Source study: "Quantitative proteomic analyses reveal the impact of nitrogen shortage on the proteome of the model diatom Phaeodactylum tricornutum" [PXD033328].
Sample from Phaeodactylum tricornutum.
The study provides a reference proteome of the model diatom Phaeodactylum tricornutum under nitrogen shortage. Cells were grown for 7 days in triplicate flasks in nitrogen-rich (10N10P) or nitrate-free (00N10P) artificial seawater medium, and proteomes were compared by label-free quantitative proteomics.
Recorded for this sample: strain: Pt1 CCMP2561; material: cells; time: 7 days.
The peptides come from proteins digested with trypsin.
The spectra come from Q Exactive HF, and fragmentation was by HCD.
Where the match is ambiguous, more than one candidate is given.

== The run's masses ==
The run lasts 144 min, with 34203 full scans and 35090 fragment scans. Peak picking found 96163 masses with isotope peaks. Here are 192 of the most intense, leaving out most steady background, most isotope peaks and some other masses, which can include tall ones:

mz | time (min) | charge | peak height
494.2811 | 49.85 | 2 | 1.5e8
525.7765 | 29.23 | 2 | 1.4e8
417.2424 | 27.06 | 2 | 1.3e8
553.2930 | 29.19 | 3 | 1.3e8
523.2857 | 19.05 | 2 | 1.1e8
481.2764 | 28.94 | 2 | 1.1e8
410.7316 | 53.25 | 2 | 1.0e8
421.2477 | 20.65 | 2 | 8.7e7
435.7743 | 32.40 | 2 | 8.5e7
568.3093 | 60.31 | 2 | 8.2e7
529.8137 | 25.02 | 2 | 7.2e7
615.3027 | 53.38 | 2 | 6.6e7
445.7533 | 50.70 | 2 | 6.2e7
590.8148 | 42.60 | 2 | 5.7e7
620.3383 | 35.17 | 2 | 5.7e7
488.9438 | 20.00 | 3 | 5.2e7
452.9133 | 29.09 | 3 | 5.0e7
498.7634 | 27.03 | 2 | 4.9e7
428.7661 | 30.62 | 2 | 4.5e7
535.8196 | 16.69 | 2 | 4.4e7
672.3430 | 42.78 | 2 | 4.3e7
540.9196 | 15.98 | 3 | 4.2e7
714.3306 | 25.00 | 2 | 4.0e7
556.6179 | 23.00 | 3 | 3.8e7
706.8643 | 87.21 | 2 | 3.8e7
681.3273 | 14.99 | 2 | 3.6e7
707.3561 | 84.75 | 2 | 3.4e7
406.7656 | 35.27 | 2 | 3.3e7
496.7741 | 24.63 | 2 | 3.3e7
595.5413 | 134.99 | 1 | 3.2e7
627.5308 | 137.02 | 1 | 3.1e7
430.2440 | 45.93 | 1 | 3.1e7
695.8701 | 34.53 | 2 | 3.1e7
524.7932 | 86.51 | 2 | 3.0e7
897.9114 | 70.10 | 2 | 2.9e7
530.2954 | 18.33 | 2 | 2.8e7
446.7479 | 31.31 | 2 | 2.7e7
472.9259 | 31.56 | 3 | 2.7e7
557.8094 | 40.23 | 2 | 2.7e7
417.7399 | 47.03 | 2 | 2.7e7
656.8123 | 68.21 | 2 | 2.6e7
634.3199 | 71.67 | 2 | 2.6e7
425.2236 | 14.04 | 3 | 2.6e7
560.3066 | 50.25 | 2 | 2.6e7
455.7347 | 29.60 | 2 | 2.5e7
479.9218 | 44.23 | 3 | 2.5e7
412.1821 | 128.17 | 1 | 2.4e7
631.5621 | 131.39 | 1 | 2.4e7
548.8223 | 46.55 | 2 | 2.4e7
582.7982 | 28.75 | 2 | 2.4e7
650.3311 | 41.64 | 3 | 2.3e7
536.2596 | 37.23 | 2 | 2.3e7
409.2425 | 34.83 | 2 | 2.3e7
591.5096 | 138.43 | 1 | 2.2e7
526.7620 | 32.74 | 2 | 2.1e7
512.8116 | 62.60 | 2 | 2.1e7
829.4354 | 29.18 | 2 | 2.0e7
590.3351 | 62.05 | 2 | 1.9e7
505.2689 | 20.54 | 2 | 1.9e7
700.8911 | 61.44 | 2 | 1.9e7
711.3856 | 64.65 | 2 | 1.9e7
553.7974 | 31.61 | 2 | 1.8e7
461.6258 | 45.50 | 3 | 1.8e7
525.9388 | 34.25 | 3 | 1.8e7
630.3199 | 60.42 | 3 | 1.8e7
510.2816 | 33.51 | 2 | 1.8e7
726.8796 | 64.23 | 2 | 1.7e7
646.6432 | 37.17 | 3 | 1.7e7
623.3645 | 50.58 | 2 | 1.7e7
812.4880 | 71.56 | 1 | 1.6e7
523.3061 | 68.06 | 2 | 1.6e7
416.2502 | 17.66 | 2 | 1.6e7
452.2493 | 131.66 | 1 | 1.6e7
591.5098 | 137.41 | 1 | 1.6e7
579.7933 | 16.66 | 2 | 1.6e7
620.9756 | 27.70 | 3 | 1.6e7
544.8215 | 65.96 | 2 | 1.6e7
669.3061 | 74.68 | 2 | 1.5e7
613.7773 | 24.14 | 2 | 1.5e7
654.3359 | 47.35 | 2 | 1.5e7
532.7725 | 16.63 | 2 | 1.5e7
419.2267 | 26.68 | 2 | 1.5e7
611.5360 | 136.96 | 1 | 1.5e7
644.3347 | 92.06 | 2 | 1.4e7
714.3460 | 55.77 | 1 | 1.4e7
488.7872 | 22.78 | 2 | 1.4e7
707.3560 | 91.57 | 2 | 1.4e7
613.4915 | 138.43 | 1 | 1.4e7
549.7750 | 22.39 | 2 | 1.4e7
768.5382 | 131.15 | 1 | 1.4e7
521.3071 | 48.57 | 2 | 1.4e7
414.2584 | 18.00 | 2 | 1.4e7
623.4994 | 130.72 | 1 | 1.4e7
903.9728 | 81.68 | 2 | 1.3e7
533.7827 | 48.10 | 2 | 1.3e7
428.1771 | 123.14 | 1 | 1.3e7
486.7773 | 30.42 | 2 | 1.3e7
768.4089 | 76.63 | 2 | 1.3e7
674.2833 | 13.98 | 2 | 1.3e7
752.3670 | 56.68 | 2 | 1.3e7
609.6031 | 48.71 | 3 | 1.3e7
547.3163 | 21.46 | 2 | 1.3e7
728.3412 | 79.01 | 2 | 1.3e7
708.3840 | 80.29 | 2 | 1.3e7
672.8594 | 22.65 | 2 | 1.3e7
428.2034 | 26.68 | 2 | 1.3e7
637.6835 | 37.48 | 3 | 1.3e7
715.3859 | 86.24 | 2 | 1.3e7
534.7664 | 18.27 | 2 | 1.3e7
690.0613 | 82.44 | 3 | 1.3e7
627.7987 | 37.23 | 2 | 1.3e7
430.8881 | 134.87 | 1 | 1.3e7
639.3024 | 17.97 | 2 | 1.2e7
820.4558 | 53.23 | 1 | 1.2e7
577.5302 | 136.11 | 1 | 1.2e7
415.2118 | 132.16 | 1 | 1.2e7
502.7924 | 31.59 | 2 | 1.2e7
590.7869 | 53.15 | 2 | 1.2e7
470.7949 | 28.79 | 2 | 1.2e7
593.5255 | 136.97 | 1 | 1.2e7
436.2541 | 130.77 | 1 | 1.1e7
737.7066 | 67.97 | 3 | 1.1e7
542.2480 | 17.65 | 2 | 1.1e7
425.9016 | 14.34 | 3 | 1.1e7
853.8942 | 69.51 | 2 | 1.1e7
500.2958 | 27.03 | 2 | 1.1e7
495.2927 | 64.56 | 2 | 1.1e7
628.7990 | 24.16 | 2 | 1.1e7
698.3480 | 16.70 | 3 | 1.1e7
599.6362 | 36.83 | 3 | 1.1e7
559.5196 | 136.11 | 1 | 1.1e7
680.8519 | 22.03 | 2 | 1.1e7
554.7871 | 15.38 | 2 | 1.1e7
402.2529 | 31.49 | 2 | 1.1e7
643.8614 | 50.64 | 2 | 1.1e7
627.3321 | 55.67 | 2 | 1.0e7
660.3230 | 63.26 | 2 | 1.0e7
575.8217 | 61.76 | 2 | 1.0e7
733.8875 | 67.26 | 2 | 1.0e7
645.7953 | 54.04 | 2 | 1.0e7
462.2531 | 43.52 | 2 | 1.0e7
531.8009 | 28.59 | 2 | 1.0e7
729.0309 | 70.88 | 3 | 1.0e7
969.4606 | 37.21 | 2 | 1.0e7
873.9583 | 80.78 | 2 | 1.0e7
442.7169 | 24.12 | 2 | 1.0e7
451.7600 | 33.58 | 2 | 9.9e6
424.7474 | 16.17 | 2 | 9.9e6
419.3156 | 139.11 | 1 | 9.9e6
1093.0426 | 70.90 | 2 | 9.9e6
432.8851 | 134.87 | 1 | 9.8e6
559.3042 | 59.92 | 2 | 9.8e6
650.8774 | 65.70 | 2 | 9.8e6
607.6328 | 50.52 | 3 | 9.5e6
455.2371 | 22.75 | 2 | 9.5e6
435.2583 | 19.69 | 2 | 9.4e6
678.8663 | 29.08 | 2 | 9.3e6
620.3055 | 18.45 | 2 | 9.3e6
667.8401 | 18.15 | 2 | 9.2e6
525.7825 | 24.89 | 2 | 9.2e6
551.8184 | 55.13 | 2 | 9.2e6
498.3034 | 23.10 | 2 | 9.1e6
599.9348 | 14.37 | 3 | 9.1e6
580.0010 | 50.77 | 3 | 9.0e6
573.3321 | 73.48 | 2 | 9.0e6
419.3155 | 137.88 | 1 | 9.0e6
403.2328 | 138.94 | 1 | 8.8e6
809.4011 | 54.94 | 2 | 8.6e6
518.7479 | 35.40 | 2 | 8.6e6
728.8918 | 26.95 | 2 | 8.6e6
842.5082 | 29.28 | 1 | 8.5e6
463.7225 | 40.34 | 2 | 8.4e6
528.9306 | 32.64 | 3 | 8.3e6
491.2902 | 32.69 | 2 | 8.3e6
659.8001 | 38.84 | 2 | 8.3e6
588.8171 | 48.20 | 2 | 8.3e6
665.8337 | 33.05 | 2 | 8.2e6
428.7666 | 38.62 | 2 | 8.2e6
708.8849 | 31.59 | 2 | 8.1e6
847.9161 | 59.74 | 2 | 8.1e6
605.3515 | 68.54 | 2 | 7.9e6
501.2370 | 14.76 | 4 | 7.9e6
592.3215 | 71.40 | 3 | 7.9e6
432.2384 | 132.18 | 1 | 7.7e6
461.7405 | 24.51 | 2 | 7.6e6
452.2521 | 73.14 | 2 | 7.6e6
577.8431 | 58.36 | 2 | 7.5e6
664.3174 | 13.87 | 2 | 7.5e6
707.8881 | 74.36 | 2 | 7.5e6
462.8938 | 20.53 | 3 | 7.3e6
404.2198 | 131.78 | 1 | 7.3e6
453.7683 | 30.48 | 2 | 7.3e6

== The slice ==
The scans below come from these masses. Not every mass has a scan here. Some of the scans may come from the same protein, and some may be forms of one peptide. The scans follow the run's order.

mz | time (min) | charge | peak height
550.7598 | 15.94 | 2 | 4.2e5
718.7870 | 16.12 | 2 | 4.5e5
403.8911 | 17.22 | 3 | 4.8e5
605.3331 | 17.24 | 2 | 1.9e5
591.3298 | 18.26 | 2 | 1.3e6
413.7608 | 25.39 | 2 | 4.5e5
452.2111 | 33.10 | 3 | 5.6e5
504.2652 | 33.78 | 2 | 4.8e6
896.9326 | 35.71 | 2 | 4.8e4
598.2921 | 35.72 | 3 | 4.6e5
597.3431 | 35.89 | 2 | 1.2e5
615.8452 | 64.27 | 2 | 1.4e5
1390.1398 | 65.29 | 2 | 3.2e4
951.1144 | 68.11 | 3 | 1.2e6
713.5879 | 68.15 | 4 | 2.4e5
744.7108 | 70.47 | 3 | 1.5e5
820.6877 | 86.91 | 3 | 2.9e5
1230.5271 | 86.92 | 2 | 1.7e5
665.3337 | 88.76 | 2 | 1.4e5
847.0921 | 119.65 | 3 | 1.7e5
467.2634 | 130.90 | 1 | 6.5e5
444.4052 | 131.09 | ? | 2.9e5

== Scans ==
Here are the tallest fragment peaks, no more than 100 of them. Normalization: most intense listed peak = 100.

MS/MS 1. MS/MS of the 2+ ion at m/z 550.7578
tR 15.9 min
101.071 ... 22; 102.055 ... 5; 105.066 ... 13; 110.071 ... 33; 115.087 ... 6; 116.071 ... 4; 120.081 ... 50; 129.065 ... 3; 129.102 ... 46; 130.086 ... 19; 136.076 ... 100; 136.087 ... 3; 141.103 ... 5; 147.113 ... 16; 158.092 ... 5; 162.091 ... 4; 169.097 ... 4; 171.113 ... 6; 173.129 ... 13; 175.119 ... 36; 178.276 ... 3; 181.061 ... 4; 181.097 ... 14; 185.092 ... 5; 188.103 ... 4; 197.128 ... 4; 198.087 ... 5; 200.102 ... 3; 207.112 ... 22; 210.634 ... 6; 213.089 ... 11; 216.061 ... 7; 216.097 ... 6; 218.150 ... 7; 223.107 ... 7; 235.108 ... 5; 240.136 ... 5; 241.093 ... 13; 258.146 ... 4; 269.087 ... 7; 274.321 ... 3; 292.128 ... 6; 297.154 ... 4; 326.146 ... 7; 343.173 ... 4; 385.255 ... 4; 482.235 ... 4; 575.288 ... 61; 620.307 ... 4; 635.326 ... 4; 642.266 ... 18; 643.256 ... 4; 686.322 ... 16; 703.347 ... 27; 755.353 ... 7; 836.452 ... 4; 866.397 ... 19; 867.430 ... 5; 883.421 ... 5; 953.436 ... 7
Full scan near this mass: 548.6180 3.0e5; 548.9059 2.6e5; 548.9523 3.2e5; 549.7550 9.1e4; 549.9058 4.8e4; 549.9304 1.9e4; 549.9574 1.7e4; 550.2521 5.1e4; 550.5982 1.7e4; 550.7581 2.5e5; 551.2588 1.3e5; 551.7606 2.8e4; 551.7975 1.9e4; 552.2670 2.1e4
Best hit: FSYQGGTQGR - near certain, 98%
From: Serine/threonine-protein phosphatase (PHATRDRAFT_50645, B7FRF1)
Fragment assignments:
| m/z | ion |
|---|---|
| 175.12 | y1+ |
| 575.29 | y6+ |
| 703.35 | y7+ |
| 866.40 | y8+ |
| 953.44 | y9+ |
| 235.11 | b2+ |
| 158.09 | y1-NH3+ |
| 343.17 | y3-NH3+ |
| 686.32 | y7-NH3+ |
| 207.11 | a2+ |
| 198.09 | int(GGT-H2O) |
| 216.10 | int(GGT) |
| 292.13 | int(YQ) |
| 101.07 | imm Q |
| 120.08 | imm F |
| 136.08 | imm Y |

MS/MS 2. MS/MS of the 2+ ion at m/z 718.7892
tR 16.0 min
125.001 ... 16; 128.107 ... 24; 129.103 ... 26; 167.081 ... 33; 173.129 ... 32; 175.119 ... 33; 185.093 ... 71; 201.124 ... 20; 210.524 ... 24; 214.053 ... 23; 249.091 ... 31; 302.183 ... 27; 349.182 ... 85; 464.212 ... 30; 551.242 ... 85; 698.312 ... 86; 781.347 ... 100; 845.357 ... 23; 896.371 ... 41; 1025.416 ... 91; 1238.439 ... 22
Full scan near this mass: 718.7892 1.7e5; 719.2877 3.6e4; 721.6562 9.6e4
Best hit: VTM[+15.9949]EDM[+15.9949]FSDSSR - near certain, 99%
From: Uncharacterized protein (PTTT1_LOCUS46718, A0A8J9TLJ4)
Fragment assignments:
| m/z | ion |
|---|---|
| 175.12 | y1+ |
| 349.18 | y3+ |
| 464.21 | y4+ |
| 551.24 | y5+ |
| 698.31 | y6+ |
| 845.36 | y7+ |
| 201.12 | b2+ |
| 781.35 | y7-CH4SO+ |
| 896.37 | y8-CH4SO+ |
| 1025.42 | y9-CH4SO+ |
| 173.13 | a2+ |
| 249.09 | int(TM[+15.9949]) |

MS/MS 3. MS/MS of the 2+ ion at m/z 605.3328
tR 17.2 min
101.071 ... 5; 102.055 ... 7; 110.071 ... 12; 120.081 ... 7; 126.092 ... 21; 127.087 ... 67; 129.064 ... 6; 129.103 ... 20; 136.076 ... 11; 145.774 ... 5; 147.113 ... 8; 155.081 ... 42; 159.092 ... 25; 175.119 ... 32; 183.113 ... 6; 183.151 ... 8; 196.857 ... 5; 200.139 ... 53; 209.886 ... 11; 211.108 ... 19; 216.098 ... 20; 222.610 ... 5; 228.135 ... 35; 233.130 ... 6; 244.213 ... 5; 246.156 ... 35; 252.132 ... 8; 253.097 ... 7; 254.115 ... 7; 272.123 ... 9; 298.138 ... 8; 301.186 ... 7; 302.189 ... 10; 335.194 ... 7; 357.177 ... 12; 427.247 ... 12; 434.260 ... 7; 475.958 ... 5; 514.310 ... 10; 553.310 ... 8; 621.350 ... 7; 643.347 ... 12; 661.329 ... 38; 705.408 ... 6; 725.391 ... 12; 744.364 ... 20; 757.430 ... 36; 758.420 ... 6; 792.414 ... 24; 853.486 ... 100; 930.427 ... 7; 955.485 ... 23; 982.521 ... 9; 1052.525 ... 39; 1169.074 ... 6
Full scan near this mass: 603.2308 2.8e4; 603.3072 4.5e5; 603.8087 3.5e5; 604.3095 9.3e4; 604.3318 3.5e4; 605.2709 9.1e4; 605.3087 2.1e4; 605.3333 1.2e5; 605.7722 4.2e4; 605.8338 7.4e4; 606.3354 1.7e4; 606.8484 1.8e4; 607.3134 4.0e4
Best hit: NLEPIEGRPGK - near certain, 99%
From: pyruvate carboxylase (PYC2, B7GA98)
Fragment assignments:
| m/z | ion |
|---|---|
| 147.11 | y1+ |
| 301.19 | y3+ |
| 514.31 | y5+ |
| 643.35 | y6+ |
| 853.49 | y8+ |
| 427.25 | y8++ |
| 982.52 | y9+ |
| 228.14 | b2+ |
| 357.18 | b3+ |
| 129.10 | y1-H2O+ |
| 211.11 | b2-NH3+ |
| 200.14 | a2+ |
| 553.31 | int(PIEGR) |
| 102.06 | imm E |

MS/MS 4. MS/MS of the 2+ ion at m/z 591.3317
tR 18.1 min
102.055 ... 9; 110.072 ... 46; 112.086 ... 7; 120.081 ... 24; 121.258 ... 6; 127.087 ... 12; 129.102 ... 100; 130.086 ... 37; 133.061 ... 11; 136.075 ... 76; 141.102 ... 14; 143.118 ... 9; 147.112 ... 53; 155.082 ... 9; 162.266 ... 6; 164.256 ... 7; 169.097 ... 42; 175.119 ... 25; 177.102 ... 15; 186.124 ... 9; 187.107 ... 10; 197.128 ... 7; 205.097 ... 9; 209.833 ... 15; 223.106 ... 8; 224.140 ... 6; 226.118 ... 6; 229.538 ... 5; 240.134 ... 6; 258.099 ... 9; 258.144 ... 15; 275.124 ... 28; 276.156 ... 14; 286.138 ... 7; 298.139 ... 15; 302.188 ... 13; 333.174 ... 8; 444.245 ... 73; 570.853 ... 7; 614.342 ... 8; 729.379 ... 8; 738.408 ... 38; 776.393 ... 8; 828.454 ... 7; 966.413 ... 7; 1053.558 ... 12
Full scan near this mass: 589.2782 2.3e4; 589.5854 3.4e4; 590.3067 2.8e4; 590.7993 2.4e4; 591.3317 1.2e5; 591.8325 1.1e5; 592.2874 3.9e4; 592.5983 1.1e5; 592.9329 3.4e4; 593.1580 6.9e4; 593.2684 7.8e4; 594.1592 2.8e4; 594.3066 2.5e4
Best hit: KGPAVDGLPAEK - near certain, 99%
From: Uncharacterized protein (PHATR_43939, B5Y4U4)
Fragment assignments:
| m/z | ion |
|---|---|
| 147.11 | y1+ |
| 276.16 | y2+ |
| 444.25 | y4+ |
| 729.38 | y7+ |
| 828.45 | y8+ |
| 1053.56 | y11+ |
| 186.12 | b2+ |
| 738.41 | b8+ |
| 129.10 | y1-H2O+ |
| 130.09 | y1-NH3+ |
| 258.14 | y2-H2O+ |
| 169.10 | b2-NH3+ |
| 226.12 | int(GPA) |
| 286.14 | int(AVD) |
| 298.14 | int(PAE) |
| 102.06 | imm E |

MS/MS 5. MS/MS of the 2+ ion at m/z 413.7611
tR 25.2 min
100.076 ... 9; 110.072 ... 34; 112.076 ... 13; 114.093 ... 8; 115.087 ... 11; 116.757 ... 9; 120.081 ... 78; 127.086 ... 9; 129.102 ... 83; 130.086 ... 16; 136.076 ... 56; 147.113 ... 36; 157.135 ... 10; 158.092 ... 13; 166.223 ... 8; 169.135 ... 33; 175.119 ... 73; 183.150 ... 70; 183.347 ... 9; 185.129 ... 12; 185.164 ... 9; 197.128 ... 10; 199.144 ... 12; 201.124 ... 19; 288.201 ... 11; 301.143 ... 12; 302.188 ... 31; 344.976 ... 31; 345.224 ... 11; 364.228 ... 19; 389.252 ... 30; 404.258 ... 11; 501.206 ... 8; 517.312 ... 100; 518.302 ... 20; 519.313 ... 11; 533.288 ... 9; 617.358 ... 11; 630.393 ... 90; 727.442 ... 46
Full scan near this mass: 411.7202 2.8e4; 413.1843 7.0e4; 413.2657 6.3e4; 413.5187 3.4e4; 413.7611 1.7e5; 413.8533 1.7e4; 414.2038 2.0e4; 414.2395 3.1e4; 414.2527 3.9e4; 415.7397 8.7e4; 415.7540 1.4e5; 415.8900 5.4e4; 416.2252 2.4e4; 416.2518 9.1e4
Best hit: VPLQTLR - near certain, 99%
From: Small ribosomal subunit protein uS3c (rps3, A0T0I5)
Fragment assignments:
| m/z | ion |
|---|---|
| 175.12 | y1+ |
| 288.20 | y2+ |
| 389.25 | y3+ |
| 517.31 | y4+ |
| 630.39 | y5+ |
| 727.44 | y6+ |
| 364.23 | y6++ |
| 197.13 | b2+ |
| 158.09 | y1-NH3+ |
| 169.14 | a2+ |

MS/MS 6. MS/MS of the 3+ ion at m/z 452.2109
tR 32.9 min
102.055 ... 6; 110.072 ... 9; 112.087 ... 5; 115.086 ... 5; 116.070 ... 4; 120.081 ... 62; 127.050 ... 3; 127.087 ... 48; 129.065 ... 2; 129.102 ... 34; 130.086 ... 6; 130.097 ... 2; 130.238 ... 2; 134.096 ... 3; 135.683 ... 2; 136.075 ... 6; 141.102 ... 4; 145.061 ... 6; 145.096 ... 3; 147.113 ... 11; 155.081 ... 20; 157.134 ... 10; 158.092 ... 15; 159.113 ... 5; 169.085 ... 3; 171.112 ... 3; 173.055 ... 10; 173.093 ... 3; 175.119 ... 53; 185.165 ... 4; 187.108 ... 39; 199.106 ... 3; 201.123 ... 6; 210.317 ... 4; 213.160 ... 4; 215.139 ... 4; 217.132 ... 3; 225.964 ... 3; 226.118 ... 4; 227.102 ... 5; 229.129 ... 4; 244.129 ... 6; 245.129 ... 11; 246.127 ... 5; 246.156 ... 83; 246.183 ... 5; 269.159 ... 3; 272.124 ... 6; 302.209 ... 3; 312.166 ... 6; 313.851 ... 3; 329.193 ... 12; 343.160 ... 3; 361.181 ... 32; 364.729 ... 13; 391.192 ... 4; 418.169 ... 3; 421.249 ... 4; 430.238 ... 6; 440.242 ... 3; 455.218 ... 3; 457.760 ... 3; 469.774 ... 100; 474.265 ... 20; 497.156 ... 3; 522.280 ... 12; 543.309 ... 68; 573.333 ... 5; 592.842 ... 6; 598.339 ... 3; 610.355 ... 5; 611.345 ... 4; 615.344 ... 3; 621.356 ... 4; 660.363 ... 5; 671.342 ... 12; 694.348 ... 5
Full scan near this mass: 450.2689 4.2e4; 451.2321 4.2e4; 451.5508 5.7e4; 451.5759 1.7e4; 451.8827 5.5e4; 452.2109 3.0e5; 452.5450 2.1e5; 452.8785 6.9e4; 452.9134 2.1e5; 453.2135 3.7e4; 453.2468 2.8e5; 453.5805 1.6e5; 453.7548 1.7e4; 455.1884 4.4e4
Best hit: none found

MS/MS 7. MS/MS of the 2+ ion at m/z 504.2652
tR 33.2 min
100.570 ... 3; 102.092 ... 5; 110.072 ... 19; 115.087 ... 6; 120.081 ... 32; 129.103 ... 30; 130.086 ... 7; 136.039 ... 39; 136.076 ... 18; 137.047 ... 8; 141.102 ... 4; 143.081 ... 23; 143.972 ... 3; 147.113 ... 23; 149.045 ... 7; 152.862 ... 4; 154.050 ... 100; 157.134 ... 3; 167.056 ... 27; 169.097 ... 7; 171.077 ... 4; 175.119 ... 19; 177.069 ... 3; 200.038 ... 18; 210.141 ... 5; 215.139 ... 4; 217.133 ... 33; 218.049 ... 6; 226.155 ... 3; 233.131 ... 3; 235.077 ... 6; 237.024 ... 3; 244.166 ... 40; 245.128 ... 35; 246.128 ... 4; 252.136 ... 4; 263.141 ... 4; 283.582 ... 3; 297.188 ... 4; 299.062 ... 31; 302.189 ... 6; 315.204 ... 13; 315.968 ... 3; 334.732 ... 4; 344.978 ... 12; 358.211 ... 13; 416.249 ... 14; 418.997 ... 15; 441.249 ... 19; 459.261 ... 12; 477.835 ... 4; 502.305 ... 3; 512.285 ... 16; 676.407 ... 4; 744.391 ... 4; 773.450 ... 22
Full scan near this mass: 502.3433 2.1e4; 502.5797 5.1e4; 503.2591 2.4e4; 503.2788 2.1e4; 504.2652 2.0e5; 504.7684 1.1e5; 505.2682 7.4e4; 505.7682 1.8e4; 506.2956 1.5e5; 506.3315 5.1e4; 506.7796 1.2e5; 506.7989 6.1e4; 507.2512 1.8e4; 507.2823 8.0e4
Best hit: SM[+15.9949]PFLTAPK - near certain, 99%
From: Uncharacterized protein (PTTT1_LOCUS46718, A0A8J9TLJ4)
Fragment assignments:
| m/z | ion |
|---|---|
| 147.11 | y1+ |
| 244.17 | y2+ |
| 315.20 | y3+ |
| 416.25 | y4+ |
| 676.41 | y6+ |
| 773.45 | y7+ |
| 235.08 | b2+ |
| 129.10 | y1-H2O+ |
| 130.09 | y1-NH3+ |
| 226.16 | y2-H2O+ |
| 171.08 | b2-CH4SO+ |
| 358.21 | int(PFL) |
| 459.26 | int(PFLT) |
| 120.08 | imm F |

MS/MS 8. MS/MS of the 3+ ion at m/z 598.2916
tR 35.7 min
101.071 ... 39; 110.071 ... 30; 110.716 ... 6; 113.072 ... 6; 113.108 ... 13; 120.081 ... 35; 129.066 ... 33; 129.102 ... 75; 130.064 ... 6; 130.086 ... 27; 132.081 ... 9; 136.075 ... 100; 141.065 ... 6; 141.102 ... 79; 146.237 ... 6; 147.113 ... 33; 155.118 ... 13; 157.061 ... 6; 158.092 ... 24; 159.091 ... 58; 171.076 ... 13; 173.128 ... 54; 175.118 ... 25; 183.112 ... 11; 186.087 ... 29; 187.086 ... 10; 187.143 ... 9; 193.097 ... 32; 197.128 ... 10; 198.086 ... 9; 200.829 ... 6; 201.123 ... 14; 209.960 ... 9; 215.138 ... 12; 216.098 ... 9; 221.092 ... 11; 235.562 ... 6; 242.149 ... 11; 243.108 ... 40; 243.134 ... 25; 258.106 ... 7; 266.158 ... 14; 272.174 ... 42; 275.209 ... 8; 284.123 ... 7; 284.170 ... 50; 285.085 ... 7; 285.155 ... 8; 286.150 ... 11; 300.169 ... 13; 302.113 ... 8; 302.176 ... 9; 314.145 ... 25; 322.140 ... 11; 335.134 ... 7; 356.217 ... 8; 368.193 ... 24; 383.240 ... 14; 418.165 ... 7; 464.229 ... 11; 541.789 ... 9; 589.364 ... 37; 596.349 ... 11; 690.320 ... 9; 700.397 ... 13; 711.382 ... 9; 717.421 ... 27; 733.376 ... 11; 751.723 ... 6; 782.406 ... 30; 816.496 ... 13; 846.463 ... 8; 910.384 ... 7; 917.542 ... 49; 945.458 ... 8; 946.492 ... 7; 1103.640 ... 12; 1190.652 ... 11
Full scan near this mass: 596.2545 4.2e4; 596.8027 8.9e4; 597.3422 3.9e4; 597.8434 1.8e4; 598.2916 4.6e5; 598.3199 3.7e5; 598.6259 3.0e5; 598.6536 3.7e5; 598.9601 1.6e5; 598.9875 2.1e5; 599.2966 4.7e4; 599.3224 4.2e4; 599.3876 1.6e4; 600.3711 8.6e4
Best hit: GANAVGYTNYADNVVHK - near certain, 99%
From: pyruvate carboxylase (PYC2, B7GA98)
Fragment assignments:
| m/z | ion |
|---|---|
| 147.11 | y1+ |
| 284.17 | y2+ |
| 383.24 | y3+ |
| 596.35 | y5+ |
| 711.38 | y6+ |
| 782.41 | y7+ |
| 129.07 | b2+ |
| 243.11 | b3+ |
| 314.15 | b4+ |
| 129.10 | y1-H2O+ |
| 130.09 | y1-NH3+ |
| 266.16 | y2-H2O+ |
| 464.23 | y8-H2O++ |
| 101.07 | a2+ |
| 286.15 | a4+ |
| 285.16 | int(NAV) |
| 322.14 | int(GYT) |
| 110.07 | imm H |
| 136.08 | imm Y |

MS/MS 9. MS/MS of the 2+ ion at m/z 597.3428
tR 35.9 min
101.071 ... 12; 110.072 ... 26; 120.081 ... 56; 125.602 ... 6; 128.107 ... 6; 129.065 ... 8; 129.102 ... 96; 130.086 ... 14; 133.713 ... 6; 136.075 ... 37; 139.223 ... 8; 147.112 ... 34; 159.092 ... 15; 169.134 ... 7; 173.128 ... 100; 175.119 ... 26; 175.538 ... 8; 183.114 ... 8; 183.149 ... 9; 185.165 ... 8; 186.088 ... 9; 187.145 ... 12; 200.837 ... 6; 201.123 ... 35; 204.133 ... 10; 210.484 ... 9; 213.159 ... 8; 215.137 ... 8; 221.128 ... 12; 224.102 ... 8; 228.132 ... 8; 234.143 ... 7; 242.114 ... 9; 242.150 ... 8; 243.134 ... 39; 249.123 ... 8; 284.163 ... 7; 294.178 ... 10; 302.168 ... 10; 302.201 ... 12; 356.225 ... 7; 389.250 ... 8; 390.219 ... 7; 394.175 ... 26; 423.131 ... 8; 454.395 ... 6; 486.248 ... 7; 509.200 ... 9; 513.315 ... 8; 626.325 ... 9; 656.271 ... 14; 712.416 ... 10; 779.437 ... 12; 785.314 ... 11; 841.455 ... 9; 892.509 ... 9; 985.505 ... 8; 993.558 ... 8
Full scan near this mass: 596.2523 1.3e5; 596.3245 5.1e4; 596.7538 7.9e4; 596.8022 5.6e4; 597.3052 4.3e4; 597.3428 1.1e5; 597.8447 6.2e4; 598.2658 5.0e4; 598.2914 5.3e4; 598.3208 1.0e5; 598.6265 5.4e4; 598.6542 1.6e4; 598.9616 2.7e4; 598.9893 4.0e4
Best hit: TVTLKEEVFK - near certain, 99%
From: glutamine--tRNA ligase (PTTT1_LOCUS11366, A0A8J9X1D8)
Fragment assignments:
| m/z | ion |
|---|---|
| 147.11 | y1+ |
| 294.18 | y2+ |
| 779.44 | y6+ |
| 390.22 | y6++ |
| 892.51 | y7+ |
| 993.56 | y8+ |
| 201.12 | b2+ |
| 302.17 | b3+ |
| 129.10 | y1-H2O+ |
| 130.09 | y1-NH3+ |
| 183.11 | b2-H2O+ |
| 284.16 | b3-H2O+ |
| 173.13 | a2+ |
| 120.08 | imm F |

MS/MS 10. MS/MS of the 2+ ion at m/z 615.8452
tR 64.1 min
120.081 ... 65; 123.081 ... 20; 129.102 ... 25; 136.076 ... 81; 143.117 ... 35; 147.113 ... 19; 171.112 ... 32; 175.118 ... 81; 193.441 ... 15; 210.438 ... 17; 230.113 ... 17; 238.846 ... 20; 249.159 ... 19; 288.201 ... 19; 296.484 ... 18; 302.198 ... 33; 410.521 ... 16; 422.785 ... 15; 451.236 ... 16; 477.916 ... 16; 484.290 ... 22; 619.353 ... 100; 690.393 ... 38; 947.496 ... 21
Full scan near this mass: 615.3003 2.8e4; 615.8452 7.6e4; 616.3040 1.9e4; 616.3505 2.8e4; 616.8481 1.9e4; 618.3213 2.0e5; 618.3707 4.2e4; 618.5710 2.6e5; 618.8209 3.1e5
Best hit: GILEQAPAYLR - near certain, 99%
From: Eukaryotic translation initiation factor 3 subunit A (PHATRDRAFT_46320, B7G0T8)
Fragment assignments:
| m/z | ion |
|---|---|
| 175.12 | y1+ |
| 288.20 | y2+ |
| 619.35 | y5+ |
| 690.39 | y6+ |
| 947.50 | y8+ |
| 171.11 | b2+ |
| 143.12 | a2+ |
| 136.08 | imm Y |

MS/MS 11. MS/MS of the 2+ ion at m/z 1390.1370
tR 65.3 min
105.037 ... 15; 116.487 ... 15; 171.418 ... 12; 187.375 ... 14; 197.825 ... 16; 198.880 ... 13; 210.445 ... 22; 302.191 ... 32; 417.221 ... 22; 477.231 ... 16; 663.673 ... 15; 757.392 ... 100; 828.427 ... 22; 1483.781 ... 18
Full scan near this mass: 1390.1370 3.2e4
Best hit: IYAELTGYAANSDGYDM[+15.9949]VAPSGVGGQR as its M+1 isotope - toss-up, 60%
From: Nodulation protein E (FABB, B7GCM0), if the peptide is right
Fragment assignments:
| m/z | ion |
|---|---|
| 417.22 | y4+ |
| 757.39 | y8+ |
| 828.43 | y9+ |
| 477.23 | b4+ |

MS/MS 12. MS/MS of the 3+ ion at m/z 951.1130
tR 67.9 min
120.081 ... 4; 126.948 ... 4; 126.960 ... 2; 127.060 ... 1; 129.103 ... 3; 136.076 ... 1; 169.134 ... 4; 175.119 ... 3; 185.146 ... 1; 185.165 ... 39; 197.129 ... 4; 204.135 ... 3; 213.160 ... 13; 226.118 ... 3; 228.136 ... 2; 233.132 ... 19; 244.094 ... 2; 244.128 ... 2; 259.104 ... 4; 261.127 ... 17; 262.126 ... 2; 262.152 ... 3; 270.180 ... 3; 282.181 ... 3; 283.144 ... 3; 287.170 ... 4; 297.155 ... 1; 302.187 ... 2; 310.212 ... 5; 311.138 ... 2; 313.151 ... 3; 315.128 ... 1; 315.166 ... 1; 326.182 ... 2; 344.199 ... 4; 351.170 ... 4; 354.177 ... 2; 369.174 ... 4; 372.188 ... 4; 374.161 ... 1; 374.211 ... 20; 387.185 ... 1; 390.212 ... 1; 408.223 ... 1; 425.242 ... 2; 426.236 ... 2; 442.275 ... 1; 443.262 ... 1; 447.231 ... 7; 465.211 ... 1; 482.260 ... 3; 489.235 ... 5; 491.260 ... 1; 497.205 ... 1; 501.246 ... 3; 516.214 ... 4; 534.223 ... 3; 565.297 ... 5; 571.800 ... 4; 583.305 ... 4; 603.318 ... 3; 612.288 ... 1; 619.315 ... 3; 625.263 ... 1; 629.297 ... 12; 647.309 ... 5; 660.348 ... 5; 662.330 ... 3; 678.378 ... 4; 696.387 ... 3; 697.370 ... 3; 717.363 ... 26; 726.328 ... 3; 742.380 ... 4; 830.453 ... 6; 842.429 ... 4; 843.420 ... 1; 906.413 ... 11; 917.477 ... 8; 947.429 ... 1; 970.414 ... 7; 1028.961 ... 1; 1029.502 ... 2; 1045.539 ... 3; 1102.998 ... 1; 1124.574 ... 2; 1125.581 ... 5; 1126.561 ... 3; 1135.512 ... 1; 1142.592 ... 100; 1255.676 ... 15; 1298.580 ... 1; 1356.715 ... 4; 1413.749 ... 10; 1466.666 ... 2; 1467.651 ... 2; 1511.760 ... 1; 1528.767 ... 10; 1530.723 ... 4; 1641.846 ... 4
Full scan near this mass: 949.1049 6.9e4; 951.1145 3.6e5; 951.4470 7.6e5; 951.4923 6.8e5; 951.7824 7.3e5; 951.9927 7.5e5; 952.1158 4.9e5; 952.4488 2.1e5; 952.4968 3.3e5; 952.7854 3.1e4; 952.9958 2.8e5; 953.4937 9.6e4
Best hit: LVGSGGIFYADQLSTDKEPM[+15.9949]GGFNM[+15.9949]GK - very likely, 90%
From: Uncharacterized protein (PHATR_43939, B5Y4U4)
Fragment assignments:
| m/z | ion |
|---|---|
| 204.14 | y2+ |
| 351.17 | y3+ |
| 465.21 | y4+ |
| 612.29 | y5+ |
| 726.33 | y7+ |
| 970.41 | y9+ |
| 213.16 | b2+ |
| 270.18 | b3+ |
| 129.10 | y1-H2O+ |
| 287.17 | y3-CH4SO+ |
| 662.33 | y7-CH4SO+ |
| 906.41 | y9-CH4SO+ |
| 1466.67 | y14-CH4SO+ |
| 185.17 | a2+ |
| 120.08 | imm F |
| 136.08 | imm Y |

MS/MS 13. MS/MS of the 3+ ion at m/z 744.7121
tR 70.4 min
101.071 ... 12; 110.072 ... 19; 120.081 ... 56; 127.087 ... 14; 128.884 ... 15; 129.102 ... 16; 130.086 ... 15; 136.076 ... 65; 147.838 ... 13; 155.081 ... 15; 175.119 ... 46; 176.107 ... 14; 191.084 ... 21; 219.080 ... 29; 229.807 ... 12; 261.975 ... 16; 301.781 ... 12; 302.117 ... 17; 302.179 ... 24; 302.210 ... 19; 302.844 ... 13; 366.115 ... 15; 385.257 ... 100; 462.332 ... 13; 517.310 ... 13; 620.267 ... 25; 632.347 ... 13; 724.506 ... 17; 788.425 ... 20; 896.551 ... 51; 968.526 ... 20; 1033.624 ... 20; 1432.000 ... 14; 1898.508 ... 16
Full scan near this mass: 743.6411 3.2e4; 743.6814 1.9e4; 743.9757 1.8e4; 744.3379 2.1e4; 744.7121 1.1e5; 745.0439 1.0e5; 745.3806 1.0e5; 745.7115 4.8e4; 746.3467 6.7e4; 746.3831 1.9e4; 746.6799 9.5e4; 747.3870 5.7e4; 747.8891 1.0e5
Best hit: M[+15.9949]AM[+15.9949]LQAYQTEHGDLLIPIR - very likely, 90%
From: Helicase-associated domain-containing protein (PTTT1_LOCUS14096, A0A8J9SIJ5)
Fragment assignments:
| m/z | ion |
|---|---|
| 175.12 | y1+ |
| 385.26 | y3+ |
| 724.51 | y6+ |
| 896.55 | y8+ |
| 1033.62 | y9+ |
| 517.31 | y9++ |
| 632.35 | y11++ |
| 219.08 | b2+ |
| 366.12 | b3+ |
| 155.08 | b2-CH4SO+ |
| 302.12 | b3-CH4SO+ |
| 191.08 | a2+ |
| 101.07 | imm Q |
| 110.07 | imm H |
| 136.08 | imm Y |

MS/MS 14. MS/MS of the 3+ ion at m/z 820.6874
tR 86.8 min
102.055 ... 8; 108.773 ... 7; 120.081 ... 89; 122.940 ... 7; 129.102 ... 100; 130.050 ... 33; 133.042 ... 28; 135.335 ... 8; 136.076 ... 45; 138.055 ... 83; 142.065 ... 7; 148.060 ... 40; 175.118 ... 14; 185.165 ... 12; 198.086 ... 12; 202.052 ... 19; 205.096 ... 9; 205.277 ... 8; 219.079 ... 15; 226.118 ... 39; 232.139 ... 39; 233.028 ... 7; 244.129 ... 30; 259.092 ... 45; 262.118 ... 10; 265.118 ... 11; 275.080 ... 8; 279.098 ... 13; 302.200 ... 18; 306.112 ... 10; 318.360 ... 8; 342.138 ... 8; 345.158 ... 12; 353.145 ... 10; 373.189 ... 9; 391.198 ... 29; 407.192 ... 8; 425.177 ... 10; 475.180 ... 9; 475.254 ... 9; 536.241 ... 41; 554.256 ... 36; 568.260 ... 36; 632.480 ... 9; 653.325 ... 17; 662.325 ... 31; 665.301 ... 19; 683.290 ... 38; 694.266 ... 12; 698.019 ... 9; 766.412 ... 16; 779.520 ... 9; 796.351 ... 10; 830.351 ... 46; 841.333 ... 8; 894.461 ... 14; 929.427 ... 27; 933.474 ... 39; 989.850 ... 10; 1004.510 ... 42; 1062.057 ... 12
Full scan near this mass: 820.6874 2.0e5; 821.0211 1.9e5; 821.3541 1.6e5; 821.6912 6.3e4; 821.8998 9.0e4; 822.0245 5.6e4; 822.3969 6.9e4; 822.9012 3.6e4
Best hit: AM[+15.9949]SNSFGFGGTNC[+57.0215]ALVFDKYEE - very likely, 90%
From: Nodulation protein E (FABB, B7GCM0)
Fragment assignments:
| m/z | ion |
|---|---|
| 148.06 | y1+ |
| 568.26 | y4+ |
| 683.29 | y5+ |
| 830.35 | y6+ |
| 929.43 | y7+ |
| 219.08 | b2+ |
| 306.11 | b3+ |
| 130.05 | y1-H2O+ |
| 259.09 | y2-H2O+ |
| 262.12 | int(GFG) |
| 345.16 | int(C[+57.0215]AL) |
| 391.20 | int(FDK) |
| 407.19 | int(DKY) |
| 475.25 | int(LVFD) |
| 102.06 | imm E |
| 120.08 | imm F |
| 133.04 | imm C(cam) |
| 136.08 | imm Y |

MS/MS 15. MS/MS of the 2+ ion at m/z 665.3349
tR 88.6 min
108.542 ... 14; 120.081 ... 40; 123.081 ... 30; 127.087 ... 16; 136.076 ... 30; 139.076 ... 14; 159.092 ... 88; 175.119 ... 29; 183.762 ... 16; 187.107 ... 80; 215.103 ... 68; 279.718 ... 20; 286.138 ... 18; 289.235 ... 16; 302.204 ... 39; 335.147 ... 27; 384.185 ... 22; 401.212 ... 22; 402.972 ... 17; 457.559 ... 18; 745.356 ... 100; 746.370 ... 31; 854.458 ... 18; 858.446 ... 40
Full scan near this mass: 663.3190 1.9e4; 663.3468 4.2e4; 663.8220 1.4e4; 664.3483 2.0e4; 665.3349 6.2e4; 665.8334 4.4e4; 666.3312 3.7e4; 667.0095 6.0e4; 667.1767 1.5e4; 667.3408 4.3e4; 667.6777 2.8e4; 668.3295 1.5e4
Best hit: DVAWLGWTPER - near certain, 99%
From: glutamine--tRNA ligase (PTTT1_LOCUS11366, A0A8J9X1D8)
Fragment assignments:
| m/z | ion |
|---|---|
| 175.12 | y1+ |
| 401.21 | y3+ |
| 745.36 | y6+ |
| 858.45 | y7+ |
| 215.10 | b2+ |
| 286.14 | b3+ |
| 384.19 | y3-NH3+ |
| 187.11 | a2+ |
| 159.09 | imm W |

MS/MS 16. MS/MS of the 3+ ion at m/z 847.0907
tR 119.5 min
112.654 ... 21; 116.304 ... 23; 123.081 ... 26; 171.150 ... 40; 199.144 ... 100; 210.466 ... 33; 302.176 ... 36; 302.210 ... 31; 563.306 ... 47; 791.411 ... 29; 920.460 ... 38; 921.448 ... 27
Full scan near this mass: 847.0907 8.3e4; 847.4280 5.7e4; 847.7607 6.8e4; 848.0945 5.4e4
Best hit: VVVTGM[+15.9949]GITSC[+57.0215]LGNTLEEVTDSLK - toss-up, 60%
From: Nodulation protein E (FABB, B7GCM0), if the peptide is right
Fragment assignments:
| m/z | ion |
|---|---|
| 563.31 | y5+ |
| 791.41 | y7+ |
| 920.46 | y8+ |
| 199.14 | b2+ |
| 171.15 | a2+ |

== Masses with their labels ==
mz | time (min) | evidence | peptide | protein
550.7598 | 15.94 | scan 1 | FSYQGGTQGR | Serine/threonine-protein phosphatase (B7FRF1)
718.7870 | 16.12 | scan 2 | VTM[+15.9949]EDM[+15.9949]FSDSSR | Uncharacterized protein (A0A8J9TLJ4)
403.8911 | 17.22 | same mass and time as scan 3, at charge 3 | NLEPIEGRPGK | PYC2
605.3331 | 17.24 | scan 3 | NLEPIEGRPGK | PYC2
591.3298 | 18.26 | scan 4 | KGPAVDGLPAEK | Uncharacterized protein (B5Y4U4)
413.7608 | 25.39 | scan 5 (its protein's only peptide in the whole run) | VPLQTLR | rps3 (rests on one peptide)
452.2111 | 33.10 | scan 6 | unlabelled | -
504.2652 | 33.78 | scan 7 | SM[+15.9949]PFLTAPK | Uncharacterized protein (A0A8J9TLJ4)
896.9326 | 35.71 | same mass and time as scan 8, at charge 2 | GANAVGYTNYADNVVHK | PYC2
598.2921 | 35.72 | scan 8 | GANAVGYTNYADNVVHK | PYC2
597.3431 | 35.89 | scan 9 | TVTLKEEVFK | glutamine--tRNA ligase (A0A8J9X1D8)
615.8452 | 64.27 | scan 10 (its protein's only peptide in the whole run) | GILEQAPAYLR | Eukaryotic translation initiation factor 3 subunit A (B7G0T8) (rests on one peptide)
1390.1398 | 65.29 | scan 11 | IYAELTGYAANSDGYDM[+15.9949]VAPSGVGGQR as its M+1 isotope (uncertain) | FABB, if the peptide is right
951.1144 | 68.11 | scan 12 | LVGSGGIFYADQLSTDKEPM[+15.9949]GGFNM[+15.9949]GK | Uncharacterized protein (B5Y4U4)
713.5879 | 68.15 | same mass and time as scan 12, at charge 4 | LVGSGGIFYADQLSTDKEPM[+15.9949]GGFNM[+15.9949]GK | Uncharacterized protein (B5Y4U4)
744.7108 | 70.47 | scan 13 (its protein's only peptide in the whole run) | M[+15.9949]AM[+15.9949]LQAYQTEHGDLLIPIR | Helicase-associated domain-containing protein (A0A8J9SIJ5) (rests on one peptide)
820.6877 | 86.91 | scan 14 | AM[+15.9949]SNSFGFGGTNC[+57.0215]ALVFDKYEE | FABB
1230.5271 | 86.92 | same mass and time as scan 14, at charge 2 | AM[+15.9949]SNSFGFGGTNC[+57.0215]ALVFDKYEE | FABB
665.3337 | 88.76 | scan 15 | DVAWLGWTPER | glutamine--tRNA ligase (A0A8J9X1D8)
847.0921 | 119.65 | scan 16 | VVVTGM[+15.9949]GITSC[+57.0215]LGNTLEEVTDSLK (uncertain) | FABB, if the peptide is right
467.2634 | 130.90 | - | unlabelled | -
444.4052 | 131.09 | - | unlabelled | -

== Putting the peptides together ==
- Scans 2 and 7: 2 peptides of Uncharacterized protein (PTTT1_LOCUS46718, A0A8J9TLJ4). These scans cover residues 15-23 and 114-125 of its 179 residues.
- Scans 3 and 8: 2 peptides of pyruvate carboxylase (PYC2, B7GA98). These scans cover residues 732-748 and 1057-1067 of its 1264 residues.
- Scans 4 and 12: 2 peptides of Uncharacterized protein (PHATR_43939, B5Y4U4). These scans cover residues 187-213 and 240-251 of its 253 residues.
- Scans 9 and 15: 2 peptides of glutamine--tRNA ligase (PTTT1_LOCUS11366, A0A8J9X1D8). These scans cover residues 108-118 and 595-604 of its 697 residues.